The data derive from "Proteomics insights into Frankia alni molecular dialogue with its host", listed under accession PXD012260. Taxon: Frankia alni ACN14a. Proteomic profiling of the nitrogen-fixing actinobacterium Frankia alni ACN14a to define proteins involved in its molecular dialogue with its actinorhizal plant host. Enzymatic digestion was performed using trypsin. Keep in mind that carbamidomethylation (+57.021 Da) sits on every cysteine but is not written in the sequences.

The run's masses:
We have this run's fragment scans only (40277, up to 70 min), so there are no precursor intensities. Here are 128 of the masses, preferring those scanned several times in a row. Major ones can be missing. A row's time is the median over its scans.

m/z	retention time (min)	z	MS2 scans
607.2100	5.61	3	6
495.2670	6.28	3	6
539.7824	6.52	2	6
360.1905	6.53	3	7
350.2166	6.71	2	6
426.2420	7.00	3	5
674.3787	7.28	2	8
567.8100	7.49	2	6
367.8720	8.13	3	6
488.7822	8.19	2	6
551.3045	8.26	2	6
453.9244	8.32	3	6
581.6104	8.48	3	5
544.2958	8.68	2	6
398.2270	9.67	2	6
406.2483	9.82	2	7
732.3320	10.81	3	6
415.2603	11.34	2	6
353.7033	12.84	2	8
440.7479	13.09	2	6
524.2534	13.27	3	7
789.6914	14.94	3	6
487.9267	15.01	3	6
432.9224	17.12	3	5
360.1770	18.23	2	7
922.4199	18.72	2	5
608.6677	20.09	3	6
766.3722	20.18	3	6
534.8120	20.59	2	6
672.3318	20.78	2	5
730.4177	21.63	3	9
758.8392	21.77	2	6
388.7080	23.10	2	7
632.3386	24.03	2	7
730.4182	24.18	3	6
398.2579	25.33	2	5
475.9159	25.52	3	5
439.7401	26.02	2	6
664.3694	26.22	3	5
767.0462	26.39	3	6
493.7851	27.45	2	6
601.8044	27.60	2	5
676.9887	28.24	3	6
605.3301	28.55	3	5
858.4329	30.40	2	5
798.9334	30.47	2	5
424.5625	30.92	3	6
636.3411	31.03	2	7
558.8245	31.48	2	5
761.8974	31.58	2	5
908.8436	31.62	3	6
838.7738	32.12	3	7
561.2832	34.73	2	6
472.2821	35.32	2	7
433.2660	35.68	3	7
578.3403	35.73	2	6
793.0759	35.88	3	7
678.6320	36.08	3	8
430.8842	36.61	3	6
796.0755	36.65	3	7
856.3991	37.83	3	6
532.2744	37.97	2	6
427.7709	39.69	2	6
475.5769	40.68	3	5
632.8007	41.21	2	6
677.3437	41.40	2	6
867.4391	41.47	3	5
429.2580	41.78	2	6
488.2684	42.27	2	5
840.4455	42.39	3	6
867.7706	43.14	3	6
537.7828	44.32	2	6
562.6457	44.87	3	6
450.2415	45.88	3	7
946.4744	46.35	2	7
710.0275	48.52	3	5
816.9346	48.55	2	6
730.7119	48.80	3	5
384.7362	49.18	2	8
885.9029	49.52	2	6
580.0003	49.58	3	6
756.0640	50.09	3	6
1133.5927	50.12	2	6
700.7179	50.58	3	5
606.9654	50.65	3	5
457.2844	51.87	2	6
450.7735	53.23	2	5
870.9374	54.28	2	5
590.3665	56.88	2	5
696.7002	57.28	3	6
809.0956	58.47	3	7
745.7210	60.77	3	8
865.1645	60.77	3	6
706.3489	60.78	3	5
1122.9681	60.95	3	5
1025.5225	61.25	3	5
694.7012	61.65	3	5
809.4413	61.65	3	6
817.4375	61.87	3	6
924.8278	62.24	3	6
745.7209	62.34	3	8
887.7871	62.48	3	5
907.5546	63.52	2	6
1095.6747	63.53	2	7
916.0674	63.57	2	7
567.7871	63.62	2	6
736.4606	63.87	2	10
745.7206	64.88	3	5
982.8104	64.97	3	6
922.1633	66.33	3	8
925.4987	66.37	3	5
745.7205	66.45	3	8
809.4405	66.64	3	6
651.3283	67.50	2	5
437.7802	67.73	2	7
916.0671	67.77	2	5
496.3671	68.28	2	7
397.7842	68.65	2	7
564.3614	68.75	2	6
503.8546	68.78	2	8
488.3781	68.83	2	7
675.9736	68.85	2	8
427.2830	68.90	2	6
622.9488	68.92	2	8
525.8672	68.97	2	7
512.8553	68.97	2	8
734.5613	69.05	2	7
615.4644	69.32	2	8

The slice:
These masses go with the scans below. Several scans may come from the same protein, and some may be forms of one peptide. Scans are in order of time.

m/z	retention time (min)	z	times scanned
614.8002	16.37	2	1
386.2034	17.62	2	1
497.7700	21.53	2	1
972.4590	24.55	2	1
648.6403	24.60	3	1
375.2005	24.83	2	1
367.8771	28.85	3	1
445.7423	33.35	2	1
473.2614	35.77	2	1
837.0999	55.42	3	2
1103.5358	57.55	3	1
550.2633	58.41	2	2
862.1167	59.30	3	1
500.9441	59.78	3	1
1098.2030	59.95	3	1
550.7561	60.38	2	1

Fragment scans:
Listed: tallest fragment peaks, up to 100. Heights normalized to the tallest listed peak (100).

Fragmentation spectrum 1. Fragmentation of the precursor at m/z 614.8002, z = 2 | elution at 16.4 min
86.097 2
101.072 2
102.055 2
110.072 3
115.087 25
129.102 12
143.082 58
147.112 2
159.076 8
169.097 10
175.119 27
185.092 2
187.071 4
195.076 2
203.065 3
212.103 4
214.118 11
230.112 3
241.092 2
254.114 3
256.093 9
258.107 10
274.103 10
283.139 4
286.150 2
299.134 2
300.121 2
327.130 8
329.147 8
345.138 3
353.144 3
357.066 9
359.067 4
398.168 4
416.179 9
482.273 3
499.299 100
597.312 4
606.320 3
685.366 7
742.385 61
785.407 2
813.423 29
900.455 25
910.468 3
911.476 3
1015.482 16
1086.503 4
Peptide call: AAADSAGADPVQR, probability 0.99
Annotated peaks:
mz,ion
499.30,y4
742.39,y7
143.08,b2
813.42,y8
175.12,y1
900.46,y9
115.09,a2
1015.48,y10
214.12,b3
274.10,int. ADS
258.11,int. AAD
256.09,int. ADS-H2O
416.18,b5
329.15,b4
159.08,int. SA
685.37,y6
398.17,b5-H2O
187.07,int. AD
345.14,int. AADS
482.27,y4-NH3
203.07,int. DS
286.15,y2-NH3
101.07,immonium Q

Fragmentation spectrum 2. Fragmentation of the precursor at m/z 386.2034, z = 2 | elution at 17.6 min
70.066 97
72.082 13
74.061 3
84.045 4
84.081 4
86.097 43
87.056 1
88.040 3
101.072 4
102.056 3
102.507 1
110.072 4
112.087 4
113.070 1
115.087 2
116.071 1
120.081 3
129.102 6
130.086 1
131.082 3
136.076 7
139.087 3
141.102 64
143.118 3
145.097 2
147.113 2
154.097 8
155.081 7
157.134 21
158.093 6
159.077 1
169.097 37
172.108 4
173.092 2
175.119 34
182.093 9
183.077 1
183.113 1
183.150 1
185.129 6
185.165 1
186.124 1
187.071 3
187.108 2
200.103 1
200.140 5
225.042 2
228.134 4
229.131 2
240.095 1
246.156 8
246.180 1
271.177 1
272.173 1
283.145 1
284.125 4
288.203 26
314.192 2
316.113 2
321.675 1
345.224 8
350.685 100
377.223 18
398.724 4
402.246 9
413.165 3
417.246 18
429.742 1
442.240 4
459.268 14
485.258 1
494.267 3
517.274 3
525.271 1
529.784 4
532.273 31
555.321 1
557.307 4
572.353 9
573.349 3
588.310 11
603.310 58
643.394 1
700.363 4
Peptide call: APADELR, probability 0.80; APADEIR, probability 0.15
Annotated peaks under the best match:
mz,ion
350.69,y6 2+
70.07,immonium P
141.10,a2
603.31,y5
86.10,immonium L/I
169.10,b2
175.12,y1
532.27,y4
288.20,y2
417.25,y3
158.09,y1-NH3
700.36,y6
112.09,immonium R-NH3
284.13,int. PAD
84.05,immonium E-H2O
187.07,int. AD
88.04,immonium D
413.17,int. PADE
102.06,immonium E
316.11,int. ADE
159.08,int. AD-CO
271.18,y2-NH3

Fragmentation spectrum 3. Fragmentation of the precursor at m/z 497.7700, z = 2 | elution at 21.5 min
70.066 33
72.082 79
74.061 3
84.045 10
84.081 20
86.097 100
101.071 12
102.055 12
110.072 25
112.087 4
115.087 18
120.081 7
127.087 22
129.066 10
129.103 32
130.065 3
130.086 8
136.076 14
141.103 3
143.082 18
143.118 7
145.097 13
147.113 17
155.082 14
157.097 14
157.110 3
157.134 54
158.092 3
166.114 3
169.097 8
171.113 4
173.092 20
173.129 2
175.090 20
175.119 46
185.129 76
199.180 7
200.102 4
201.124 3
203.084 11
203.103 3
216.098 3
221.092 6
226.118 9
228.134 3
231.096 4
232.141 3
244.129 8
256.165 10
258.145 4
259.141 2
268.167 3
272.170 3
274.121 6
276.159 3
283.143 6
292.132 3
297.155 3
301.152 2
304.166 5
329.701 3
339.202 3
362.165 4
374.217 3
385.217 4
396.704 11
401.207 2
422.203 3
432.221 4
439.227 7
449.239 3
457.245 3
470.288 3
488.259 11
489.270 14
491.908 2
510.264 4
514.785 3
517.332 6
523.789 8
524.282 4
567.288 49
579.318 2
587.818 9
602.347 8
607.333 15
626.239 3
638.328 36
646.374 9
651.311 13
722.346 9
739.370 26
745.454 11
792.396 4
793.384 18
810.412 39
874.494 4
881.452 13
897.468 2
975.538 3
Peptide call: LAATAGAYTR, probability 0.99
Annotated peaks:
mz,ion
86.10,immonium L/I
185.13,b2
157.13,a2
567.29,y5
175.12,y1
810.41,y8
638.33,y6
739.37,y7
173.09,int. AT
115.09,int. AA-CO
143.08,int. AA
793.38,y8-NH3
136.08,immonium Y
155.08,int. AT-H2O
881.45,y9
145.10,int. AT-CO
101.07,int. AG-CO
396.70,y8-H2O 2+
256.17,b3
129.07,int. AG
722.35,y7-NH3
226.12,int. AAT-H2O
244.13,int. AAT
439.23,y3
112.09,immonium R-NH3
792.40,y8-H2O
510.26,y4
200.10,int. AGA
432.22,y9-H2O 2+
339.20,b4-H2O
74.06,immonium T
158.09,y1-NH3
422.20,y3-NH3
157.11,y1-H2O
292.13,int. GAY
259.14,y2-NH3
301.15,int. ATAG

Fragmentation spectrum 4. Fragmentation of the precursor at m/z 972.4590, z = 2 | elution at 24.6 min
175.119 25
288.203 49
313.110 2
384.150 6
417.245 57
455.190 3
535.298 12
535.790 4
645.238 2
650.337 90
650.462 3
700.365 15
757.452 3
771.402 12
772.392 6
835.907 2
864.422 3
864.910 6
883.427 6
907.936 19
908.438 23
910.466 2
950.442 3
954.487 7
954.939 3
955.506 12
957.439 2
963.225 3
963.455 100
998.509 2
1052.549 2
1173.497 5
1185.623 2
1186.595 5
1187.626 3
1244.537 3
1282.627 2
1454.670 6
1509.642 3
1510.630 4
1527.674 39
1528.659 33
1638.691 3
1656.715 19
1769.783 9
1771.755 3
Peptide call: ESGGAAGDTEAARAPADELR, probability 0.99
Annotated peaks:
mz,ion
963.46,precursor-H2O 2+
650.34,y12 2+
417.25,y3
288.20,y2
1527.67,b17
175.12,y1
908.44,y19 2+ isotope
1656.72,b18
907.94,y19 2+
700.37,y6
771.40,y7
535.30,y10 2+
1769.78,b19
384.15,b5-H2O
1454.67,y14-NH3
1173.50,b13
1510.63,b17-NH3
1638.69,b18-H2O
1244.54,b14
1509.64,b17-H2O
455.19,b6-H2O
864.42,y18 2+
1052.55,y10-NH3
1282.63,y12-NH3
835.91,y17 2+
313.11,b4-H2O
910.47,y8-NH3
645.24,b8

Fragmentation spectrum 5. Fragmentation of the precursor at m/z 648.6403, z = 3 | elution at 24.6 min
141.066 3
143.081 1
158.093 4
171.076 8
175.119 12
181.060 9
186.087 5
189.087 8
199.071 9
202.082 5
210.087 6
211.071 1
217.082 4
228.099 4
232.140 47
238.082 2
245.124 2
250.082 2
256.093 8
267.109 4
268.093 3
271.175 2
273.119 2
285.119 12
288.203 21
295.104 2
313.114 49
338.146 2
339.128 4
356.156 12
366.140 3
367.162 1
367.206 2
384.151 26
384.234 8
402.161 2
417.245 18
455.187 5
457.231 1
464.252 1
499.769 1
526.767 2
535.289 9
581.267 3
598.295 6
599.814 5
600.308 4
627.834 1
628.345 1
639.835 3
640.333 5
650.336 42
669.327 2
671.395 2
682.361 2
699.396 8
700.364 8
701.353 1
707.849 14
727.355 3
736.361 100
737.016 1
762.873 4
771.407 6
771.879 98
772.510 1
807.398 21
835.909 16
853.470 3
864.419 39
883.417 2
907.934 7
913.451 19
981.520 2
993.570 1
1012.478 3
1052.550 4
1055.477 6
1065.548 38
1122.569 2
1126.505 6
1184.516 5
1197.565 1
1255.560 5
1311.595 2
Same neutral mass as scan 4, in a different charge state and at about the same time. The peaks in common include scan 4's y3, y6, y7, y10 2+, y12 2+, y17 2+, y18 2+ and y19 2+.
Peptide call: ESGGAAGDTEAARAPADELR, probability 0.99
Annotated peaks:
mz,ion
736.36,y14 2+
771.88,y15 2+
313.11,b4-H2O
650.34,y12 2+
864.42,y18 2+
384.15,b5-H2O
807.40,y16 2+
288.20,y2
417.25,y3
835.91,y17 2+
707.85,y13 2+
175.12,y1
535.29,y10 2+
199.07,b2-H2O
189.09,a2
256.09,b3-H2O
700.36,y6
907.93,y19 2+
771.41,y7
599.81,y11 2+
202.08,int. SGG
186.09,int. GGA
455.19,b6-H2O
217.08,b2
1052.55,y10-NH3
762.87,y15-H2O 2+
158.09,y1-NH3
727.36,y14-H2O 2+
981.52,y9-NH3
271.18,y2-NH3
402.16,b5
273.12,int. SGGA
143.08,int. AA
499.77,y9 2+
464.25,y8 2+

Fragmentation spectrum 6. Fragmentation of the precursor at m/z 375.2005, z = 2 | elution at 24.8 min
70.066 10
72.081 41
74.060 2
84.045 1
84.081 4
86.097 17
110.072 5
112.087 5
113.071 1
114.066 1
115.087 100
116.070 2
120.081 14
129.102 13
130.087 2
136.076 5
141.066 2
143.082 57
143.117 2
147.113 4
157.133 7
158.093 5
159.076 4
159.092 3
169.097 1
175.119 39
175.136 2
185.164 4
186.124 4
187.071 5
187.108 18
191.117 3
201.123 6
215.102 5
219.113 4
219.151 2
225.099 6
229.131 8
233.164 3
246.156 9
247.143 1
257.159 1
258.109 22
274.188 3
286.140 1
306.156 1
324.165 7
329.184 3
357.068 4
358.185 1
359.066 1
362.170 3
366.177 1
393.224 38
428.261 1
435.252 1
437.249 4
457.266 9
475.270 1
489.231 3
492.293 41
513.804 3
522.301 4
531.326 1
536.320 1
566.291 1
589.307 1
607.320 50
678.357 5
Peptide call: AADVFAR, probability 0.99
Annotated peaks:
mz,ion
115.09,a2
143.08,b2
607.32,y5
492.29,y4
72.08,immonium V
175.12,y1
393.22,y3
258.11,b3
187.11,int. DV-CO
120.08,immonium F
246.16,y2
229.13,y2-NH3
678.36,y6
158.09,y1-NH3
215.10,int. DV
187.07,int. AD
112.09,immonium R-NH3
219.11,int. FA
159.08,int. AD-CO
191.12,int. FA-CO
362.17,int. DVF
219.15,int. VF-CO
286.14,int. ADV
475.27,y4-NH3
589.31,y5-H2O
247.14,int. VF

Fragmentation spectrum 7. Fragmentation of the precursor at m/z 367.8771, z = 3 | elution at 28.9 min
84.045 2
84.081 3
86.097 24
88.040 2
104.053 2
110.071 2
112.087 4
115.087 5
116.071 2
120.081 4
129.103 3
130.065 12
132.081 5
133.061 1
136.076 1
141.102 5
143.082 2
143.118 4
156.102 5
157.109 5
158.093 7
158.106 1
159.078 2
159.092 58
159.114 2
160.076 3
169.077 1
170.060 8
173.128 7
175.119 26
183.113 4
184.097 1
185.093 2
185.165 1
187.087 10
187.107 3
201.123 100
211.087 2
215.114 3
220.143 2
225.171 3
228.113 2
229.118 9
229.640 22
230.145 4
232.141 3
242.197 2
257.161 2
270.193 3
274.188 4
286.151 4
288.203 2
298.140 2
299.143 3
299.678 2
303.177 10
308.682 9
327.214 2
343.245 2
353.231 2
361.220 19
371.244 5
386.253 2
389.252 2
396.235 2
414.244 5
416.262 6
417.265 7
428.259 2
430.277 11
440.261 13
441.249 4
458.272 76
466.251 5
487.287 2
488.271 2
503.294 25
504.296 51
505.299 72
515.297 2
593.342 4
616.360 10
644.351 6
Peptide call: RITSWPSVR, probability 0.99
Annotated peaks:
mz,ion
458.27,b4
159.09,immonium W
175.12,y1
86.10,immonium L/I
229.64,b4 2+
361.22,y3
440.26,b4-H2O
430.28,a4
616.36,a5
158.09,y1-NH3
644.35,b5
157.11,y1-H2O
371.24,b3
441.25,b4-NH3
274.19,y2
112.09,immonium R-NH3
270.19,b2
353.23,b3-H2O
242.20,a2
343.25,a3
257.16,y2-NH3

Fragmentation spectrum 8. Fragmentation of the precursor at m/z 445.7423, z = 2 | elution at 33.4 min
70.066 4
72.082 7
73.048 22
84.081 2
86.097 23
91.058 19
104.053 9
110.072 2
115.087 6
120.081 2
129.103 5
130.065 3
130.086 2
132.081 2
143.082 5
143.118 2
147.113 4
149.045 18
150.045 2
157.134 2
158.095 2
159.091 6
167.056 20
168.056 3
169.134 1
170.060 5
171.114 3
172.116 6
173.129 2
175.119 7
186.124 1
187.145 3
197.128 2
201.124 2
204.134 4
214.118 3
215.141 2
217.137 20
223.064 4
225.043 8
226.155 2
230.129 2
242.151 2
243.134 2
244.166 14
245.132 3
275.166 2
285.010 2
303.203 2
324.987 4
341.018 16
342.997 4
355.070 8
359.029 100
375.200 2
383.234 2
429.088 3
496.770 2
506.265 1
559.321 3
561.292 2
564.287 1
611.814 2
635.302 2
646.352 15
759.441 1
Peptide call: MLSLAAER, probability 0.99
Annotated peaks:
mz,ion
86.10,immonium L/I
217.14,a2
646.35,y6
104.05,immonium M
175.12,y1
245.13,b2
559.32,y5
158.10,y1-NH3
375.20,y3
759.44,y7

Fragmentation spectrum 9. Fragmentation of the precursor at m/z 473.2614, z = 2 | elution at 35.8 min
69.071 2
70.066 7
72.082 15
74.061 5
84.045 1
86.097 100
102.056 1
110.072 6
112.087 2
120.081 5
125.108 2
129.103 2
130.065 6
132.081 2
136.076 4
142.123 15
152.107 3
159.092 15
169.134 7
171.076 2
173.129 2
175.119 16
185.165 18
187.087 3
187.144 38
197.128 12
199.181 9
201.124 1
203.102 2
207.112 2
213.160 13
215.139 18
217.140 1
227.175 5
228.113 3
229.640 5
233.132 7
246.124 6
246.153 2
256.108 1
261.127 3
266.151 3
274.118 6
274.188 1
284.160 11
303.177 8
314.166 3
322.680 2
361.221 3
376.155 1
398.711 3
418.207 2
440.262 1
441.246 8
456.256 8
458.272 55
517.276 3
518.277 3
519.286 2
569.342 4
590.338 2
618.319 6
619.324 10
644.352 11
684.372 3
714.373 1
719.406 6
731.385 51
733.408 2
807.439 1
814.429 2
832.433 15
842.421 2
Compared with scan 7, the neutral mass is about 156.10 Da lighter. Shared peaks include that scan's y1, y2 and y3. Shifted by that mass: that scan's b3 to 215.14 (b2 here).
Peptide call: ITSWPSVR, probability 0.99
Annotated peaks:
mz,ion
86.10,immonium L/I
458.27,y4
731.39,y6
187.14,a2
215.14,b2
175.12,y1
832.43,y7
159.09,immonium W
72.08,immonium V
197.13,b2-H2O
284.16,b3-H2O
644.35,y5
441.25,y4-NH3
70.07,immonium P
246.12,int. SW-CO
274.12,int. SW
74.06,immonium T
229.64,y4 2+
361.22,y3
314.17,y5-NH3 2+
322.68,y5 2+
814.43,y7-H2O
112.09,immonium R-NH3
256.11,int. SW-H2O
274.19,y2
440.26,y4-H2O
Probably mixed in: VLITVDGAR, 2+, precursor 472.28. Ions: b2 213.16, y3 303.18, y4 418.21, y5 517.28, y6 618.32

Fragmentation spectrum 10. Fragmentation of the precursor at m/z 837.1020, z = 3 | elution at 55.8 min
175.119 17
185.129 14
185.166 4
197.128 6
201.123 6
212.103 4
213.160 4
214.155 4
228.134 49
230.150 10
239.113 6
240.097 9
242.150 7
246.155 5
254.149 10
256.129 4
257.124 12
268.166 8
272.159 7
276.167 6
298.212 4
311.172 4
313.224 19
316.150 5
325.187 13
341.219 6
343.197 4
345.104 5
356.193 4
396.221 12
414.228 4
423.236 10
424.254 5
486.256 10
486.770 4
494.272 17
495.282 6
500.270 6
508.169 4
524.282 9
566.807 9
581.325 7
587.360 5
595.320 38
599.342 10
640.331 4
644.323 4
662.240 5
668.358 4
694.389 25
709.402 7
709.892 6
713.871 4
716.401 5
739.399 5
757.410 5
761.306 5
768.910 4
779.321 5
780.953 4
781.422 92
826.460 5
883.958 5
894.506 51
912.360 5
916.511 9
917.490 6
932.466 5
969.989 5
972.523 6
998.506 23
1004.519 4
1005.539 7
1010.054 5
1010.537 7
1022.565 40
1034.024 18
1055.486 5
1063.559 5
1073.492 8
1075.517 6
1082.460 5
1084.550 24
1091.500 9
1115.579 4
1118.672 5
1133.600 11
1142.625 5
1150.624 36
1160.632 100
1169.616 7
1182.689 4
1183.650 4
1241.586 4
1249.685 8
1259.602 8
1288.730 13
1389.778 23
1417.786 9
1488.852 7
Peptide call: VAGLTAGGDDYVTKPFSLEELVAR picked at isotope +1, probability 0.99
Annotated peaks:
mz,ion
1160.63,y10
228.13,b3
1084.55,y20 2+
998.51,y18 2+
1389.78,y12
313.22,a4
1034.02,y19 2+
175.12,y1
1288.73,y11
254.15,int. GLT-H2O
916.51,y8
242.15,int. AGL
272.16,int. GLT
1488.85,y13
341.22,b4
716.40,y6
826.46,y14 2+
424.25,b5-H2O
969.99,y17 2+
1142.63,y10-H2O
345.10,int. GGDD
246.16,y2
343.20,int. AGLT
Probably mixed in: LALSDVSACSSPAVQQLSVTAFTR, 3+, precursor 836.76. Ions: b2 185.13, y2 276.17, b3 298.21, y3 423.24, y4 494.27, b5 500.27, y5 595.32, b6 599.34, y6 694.39, b8 757.41, y7 781.42, y8 894.51, y9 1022.57, b11 1091.50, y10 1150.62, y11 1249.69, b13 1259.60, y13 1417.79

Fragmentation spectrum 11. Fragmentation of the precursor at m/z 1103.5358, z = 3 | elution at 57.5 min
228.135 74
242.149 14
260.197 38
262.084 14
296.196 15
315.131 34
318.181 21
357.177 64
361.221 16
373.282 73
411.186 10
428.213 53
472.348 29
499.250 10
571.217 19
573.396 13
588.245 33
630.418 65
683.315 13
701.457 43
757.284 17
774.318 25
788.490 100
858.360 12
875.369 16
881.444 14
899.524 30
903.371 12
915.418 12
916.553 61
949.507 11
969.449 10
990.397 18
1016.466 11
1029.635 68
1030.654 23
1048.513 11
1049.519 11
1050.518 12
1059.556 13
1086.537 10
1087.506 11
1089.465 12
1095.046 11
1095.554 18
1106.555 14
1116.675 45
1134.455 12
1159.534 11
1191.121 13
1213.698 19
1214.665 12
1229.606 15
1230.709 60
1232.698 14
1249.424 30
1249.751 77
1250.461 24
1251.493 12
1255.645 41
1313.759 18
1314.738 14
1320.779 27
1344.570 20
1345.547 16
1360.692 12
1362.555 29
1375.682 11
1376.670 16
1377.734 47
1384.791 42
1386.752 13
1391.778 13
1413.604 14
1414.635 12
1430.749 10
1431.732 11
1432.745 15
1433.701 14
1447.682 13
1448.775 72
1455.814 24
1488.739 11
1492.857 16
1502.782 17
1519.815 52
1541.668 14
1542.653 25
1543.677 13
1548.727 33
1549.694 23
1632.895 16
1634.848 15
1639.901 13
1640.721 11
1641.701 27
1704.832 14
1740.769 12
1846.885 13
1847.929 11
Peptide call: NLEACWTDGSDIGEQLAAM[Oxidation]NSLQSAGTVLIK, probability 0.99
Annotated peaks:
mz,ion
788.49,y8
228.14,b2
373.28,y3
1448.78,y14
1029.64,y10
630.42,y6
357.18,b3
916.55,y9
1230.71,y12
428.21,b4
1519.82,y15
1377.73,y13
1116.68,y11
701.46,y7
260.20,y2
315.13,int. GEQ
588.25,b5
899.52,y9-NH3
1362.56,b12
472.35,y4
774.32,b6
1455.81,y15-CH4SO
1344.57,b12-H2O
571.22,b5-NH3
990.40,b8
1502.78,y15-NH3
1345.55,b12-NH3
875.37,b7
1632.90,y16
1432.75,y14-NH3 isotope
242.15,int. QL
262.08,int. M[Oxidation]N
573.40,y5
1134.46,b10
1431.73,y14-NH3
1430.75,y14-H2O
411.19,b4-NH3

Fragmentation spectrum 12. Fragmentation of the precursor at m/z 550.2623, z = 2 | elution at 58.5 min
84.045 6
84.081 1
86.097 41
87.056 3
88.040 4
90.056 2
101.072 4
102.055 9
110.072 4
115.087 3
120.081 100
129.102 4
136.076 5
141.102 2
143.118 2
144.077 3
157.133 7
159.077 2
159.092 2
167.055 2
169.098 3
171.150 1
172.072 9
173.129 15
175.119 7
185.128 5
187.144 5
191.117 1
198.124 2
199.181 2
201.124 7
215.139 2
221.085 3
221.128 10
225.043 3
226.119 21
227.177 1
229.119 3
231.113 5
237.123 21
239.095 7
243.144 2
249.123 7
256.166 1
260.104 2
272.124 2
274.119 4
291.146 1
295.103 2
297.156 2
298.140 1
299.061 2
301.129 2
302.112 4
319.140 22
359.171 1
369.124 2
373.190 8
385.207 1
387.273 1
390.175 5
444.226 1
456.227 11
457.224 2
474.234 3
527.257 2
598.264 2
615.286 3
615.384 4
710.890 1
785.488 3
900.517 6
Peptide call: NGFAPQFTFA, probability 0.99
Annotated peaks:
mz,ion
120.08,immonium F
319.14,b3
237.12,y2
172.07,b2
373.19,int. PQF
84.05,immonium Q-NH3
390.18,b4
101.07,immonium Q
302.11,b3-NH3
144.08,a2
615.29,b6
87.06,a1
474.23,int. PQFT
598.26,b6-NH3
90.06,y1
297.16,int. APQ
301.13,b3-H2O
291.15,a3
444.23,int. FAPQ
Probably mixed in: SLDGLLDVLR, 2+, precursor 550.82. Ions: y1 175.12, b2 201.12, y3 387.27, y5 615.38, y7 785.49, y8 900.52

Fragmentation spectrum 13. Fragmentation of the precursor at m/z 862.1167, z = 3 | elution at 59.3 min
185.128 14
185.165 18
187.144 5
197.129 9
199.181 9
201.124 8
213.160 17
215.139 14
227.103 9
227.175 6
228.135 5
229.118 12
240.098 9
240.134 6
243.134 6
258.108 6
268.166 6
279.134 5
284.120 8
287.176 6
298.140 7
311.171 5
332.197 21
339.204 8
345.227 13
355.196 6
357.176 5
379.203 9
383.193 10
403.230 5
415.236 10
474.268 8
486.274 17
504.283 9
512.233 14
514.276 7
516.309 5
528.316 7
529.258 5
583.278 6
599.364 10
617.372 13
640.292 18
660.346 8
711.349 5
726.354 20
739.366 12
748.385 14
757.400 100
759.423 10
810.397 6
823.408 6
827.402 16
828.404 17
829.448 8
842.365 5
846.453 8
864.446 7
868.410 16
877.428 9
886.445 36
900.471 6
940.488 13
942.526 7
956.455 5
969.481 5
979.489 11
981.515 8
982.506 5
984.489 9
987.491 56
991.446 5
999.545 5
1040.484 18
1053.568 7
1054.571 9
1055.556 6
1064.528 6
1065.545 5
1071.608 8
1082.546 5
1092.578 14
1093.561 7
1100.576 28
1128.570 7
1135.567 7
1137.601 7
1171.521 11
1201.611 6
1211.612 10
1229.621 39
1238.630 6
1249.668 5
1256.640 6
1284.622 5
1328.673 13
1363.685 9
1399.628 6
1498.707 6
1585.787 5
Peptide call: IAFLTAPEGVEQVELTEPWEAVR, probability 0.99
Annotated peaks:
mz,ion
757.40,y6
987.49,y8
1229.62,y10
886.45,y7
1100.58,y9
332.20,b3
640.29,int. PEGVEQ
185.13,b2
512.23,int. PEGVE
345.23,y3
617.37,b6
1328.67,y11
1211.61,y10-H2O
383.19,int. PEGV
984.49,y17 2+
379.20,y6 2+
660.35,y5
474.27,y4
298.14,int. APE
528.32,b5-H2O
1238.63,b12-H2O
999.55,b10
357.18,int. VEQ
1585.79,y13
969.48,y8-H2O
Probably mixed in: VLTPAEASAEADIIM[Oxidation]LLTPDTTHR, 3+, precursor 861.11. Ions: b2 213.16, y4 514.28, y6 726.35, y7 827.40, y8 940.49, y9 1053.57

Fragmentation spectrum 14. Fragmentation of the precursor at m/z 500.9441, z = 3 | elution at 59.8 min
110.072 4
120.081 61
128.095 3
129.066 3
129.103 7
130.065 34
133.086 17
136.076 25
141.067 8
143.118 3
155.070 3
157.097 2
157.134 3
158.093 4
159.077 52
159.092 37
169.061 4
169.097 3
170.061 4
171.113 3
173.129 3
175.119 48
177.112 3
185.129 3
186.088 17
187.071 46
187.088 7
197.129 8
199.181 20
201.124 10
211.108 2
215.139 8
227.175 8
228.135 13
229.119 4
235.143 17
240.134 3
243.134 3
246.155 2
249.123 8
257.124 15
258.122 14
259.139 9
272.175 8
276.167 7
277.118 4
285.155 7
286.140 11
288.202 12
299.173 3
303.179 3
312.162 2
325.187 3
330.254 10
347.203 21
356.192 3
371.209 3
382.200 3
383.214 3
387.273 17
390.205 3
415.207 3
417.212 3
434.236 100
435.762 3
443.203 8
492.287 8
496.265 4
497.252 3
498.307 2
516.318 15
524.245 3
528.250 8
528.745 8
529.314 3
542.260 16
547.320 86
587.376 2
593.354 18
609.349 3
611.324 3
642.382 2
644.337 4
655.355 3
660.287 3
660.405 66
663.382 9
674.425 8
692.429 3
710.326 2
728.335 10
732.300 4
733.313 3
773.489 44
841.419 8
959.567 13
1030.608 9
Peptide call: DAVGQAWLLLSATR, probability 0.99
Annotated peaks:
mz,ion
434.24,y4
547.32,y5
660.41,y6
159.08,a2
175.12,y1
187.07,b2
773.49,y7
159.09,immonium W
347.20,y3
199.18,int. LL-CO
186.09,int. GQ
542.26,b6
257.12,int. GQA
258.12,int. AW
228.14,int. AVG
959.57,y8
286.14,b3
201.12,int. LS
728.34,b7
259.14,y2-NH3
1030.61,y9
227.18,int. LL
443.20,int. GQAW
841.42,b8
276.17,y2
129.10,int. VG-CO
285.16,int. VGQ
158.09,y1-NH3
169.06,b2-H2O
173.13,int. LS-CO
143.12,int. AV-CO
356.19,int. AVGQ
417.21,y4-NH3
529.31,y5-H2O
371.21,int. AWL
171.11,int. AV
524.25,b6-H2O
710.33,b7-H2O
157.10,int. VG

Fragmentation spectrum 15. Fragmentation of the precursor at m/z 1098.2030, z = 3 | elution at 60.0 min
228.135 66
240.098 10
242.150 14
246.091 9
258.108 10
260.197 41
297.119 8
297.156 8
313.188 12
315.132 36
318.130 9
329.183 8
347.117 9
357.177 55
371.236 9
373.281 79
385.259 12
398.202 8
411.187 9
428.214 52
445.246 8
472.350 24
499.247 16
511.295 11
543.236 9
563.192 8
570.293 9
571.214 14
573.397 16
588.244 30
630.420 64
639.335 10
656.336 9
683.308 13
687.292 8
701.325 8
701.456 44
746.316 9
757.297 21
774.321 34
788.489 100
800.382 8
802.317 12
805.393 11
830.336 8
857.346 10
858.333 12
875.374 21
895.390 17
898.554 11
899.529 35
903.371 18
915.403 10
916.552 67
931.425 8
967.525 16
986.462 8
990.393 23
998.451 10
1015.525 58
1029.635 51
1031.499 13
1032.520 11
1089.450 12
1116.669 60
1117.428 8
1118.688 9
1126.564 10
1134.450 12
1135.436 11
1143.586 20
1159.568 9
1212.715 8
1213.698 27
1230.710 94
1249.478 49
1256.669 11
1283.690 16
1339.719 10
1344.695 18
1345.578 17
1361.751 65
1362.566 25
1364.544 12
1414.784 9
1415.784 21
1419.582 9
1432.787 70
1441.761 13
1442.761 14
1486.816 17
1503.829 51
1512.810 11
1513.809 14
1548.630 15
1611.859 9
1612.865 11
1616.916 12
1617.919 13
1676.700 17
Against scan 11, this peptide measures about 16.00 Da lighter. Shared peaks include scan 11's y5, y6, y7, y8, y9, y10, y11 and y12. Moved by the same mass: scan 11's y13 to 1361.75, y14 to 1432.79, y15 to 1503.83, y16 to 1616.92.
Peptide call: NLEACWTDGSDIGEQLAAMNSLQSAGTVLIK, probability 0.99
Annotated peaks:
mz,ion
788.49,y8
1230.71,y12
373.28,y3
1432.79,y14
916.55,y9
228.14,b2
1361.75,y13
630.42,y6
1116.67,y11
357.18,b3
428.21,b4
1029.64,y10
1503.83,y15
1249.48,b11
701.46,y7
260.20,y2
315.13,int. GEQ
899.53,y9-NH3
774.32,b6
588.24,b5
1213.70,y12-NH3
1362.57,b12
472.35,y4
990.39,b8
875.37,b7
757.30,b6-NH3
1143.59,y23-NH3 2+
1676.70,b15
1486.82,y15-NH3
573.40,y5
1548.63,b14
571.21,b5-NH3
242.15,int. QL
1617.92,y16 isotope
1616.92,y16
313.19,int. QLA
1134.45,b10
858.33,b7-NH3
258.11,int. EQ
240.10,int. EQ-H2O
1414.78,y14-H2O
1419.58,b13
411.19,b4-NH3
246.09,int. MN
347.12,int. CW
563.19,int. CWTD
1117.43,b10-NH3
329.18,a3
297.12,int. GEQ-H2O

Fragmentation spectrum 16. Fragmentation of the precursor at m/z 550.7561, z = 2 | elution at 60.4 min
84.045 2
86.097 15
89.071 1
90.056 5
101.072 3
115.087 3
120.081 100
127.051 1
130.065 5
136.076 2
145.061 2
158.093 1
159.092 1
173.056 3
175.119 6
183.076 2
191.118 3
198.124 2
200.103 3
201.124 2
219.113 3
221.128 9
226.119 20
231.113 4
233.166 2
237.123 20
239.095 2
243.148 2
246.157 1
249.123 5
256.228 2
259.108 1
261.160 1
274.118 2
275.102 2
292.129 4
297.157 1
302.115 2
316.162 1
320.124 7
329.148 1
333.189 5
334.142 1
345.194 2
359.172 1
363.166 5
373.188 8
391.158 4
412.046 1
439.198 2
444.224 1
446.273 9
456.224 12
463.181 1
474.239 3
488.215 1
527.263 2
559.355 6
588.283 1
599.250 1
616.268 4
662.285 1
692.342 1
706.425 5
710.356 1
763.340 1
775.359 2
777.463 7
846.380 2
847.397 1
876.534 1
Relative to scan 12, this peptide measures about 0.99 Da heavier. Recurring here: scan 12's y1 and y2. Shifted by that mass: scan 12's b2 to 173.06, b3 to 320.12, b4 to 391.16, b6 to 616.27.
Peptide call: N[Deamidated]GFAPQFTFA, probability 0.95
Annotated peaks:
mz,ion
120.08,immonium F
226.12,int. PQ
237.12,y2
221.13,int. FT-CO
373.19,int. PQF
320.12,b3
363.17,a4
90.06,y1
249.12,int. FT
231.11,int. FT-H2O
391.16,b4
292.13,a3
616.27,b6
219.11,y2-H2O
173.06,b2
101.07,immonium Q
145.06,a2
84.05,immonium Q-NH3
198.12,int. PQ-CO
846.38,b8-H2O
302.12,b3-H2O
763.34,b7
488.22,b5
692.34,y6-H2O
599.25,b6-NH3
297.16,int. APQ
710.36,y6
444.22,int. FAPQ

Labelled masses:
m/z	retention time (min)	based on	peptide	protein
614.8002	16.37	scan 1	AAADSAGADPVQR	TetR Transcriptional regulator (Q0RJ19)
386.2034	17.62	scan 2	APADELR (I or L uncertain)	Intracellular proteinase with glutamine amidotransferase-like domain (Partial match) (Q0REY3)
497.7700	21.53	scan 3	LAATAGAYTR	TetR Transcriptional regulator (Q0RJ19)
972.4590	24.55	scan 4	ESGGAAGDTEAARAPADELR	Intracellular proteinase with glutamine amidotransferase-like domain (Partial match) (Q0REY3)
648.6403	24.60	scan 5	ESGGAAGDTEAARAPADELR	Intracellular proteinase with glutamine amidotransferase-like domain (Partial match) (Q0REY3)
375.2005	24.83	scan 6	AADVFAR	Intracellular proteinase with glutamine amidotransferase-like domain (Partial match) (Q0REY3)
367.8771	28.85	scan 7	RITSWPSVR	Intracellular proteinase with glutamine amidotransferase-like domain (Partial match) (Q0REY3)
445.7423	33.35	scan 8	MLSLAAER	Luciferase-like domain-containing protein (Q0RP16)
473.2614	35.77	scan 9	ITSWPSVR	Intracellular proteinase with glutamine amidotransferase-like domain (Partial match) (Q0REY3)
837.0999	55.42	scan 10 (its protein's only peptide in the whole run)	VAGLTAGGDDYVTKPFSLEELVAR picked at isotope +1	Two-component system response regulator (Partial match) (Q0RSU6) (rests on one peptide)
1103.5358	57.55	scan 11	NLEACWTDGSDIGEQLAAM[Oxidation]NSLQSAGTVLIK	Membrane protein (Q0RHC0)
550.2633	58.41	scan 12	NGFAPQFTFA	Membrane protein (Q0RHC0)
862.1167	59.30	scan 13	IAFLTAPEGVEQVELTEPWEAVR	Intracellular proteinase with glutamine amidotransferase-like domain (Partial match) (Q0REY3)
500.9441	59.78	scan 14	DAVGQAWLLLSATR	Luciferase-like domain-containing protein (Q0RP16)
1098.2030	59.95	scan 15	NLEACWTDGSDIGEQLAAMNSLQSAGTVLIK	Membrane protein (Q0RHC0)
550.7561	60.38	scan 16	N[Deamidated]GFAPQFTFA	Membrane protein (Q0RHC0)

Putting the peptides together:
- Scans 1 and 3: 2 peptides of TetR Transcriptional regulator (FRAAL3853, Q0RJ19). These scans cover residues 78-100 of its 205 residues.
- Scans 2, 4, 5, 6, 7, 9 and 13: 6 peptides of Intracellular proteinase with glutamine amidotransferase-like domain (Partial match) (FRAAL5336, Q0REY3). These scans cover residues 10-32, 129-137 and 216-242 of its 242 residues.
- Scans 8 and 14: 2 peptides of Luciferase-like domain-containing protein (FRAAL2070, Q0RP16). These scans cover residues 52-65 and 162-169 of its 311 residues.
- Scans 11, 12, 15 and 16: 2 peptides of Membrane protein (FRAAL4467, Q0RHC0). These scans cover residues 287-327 of its 327 residues.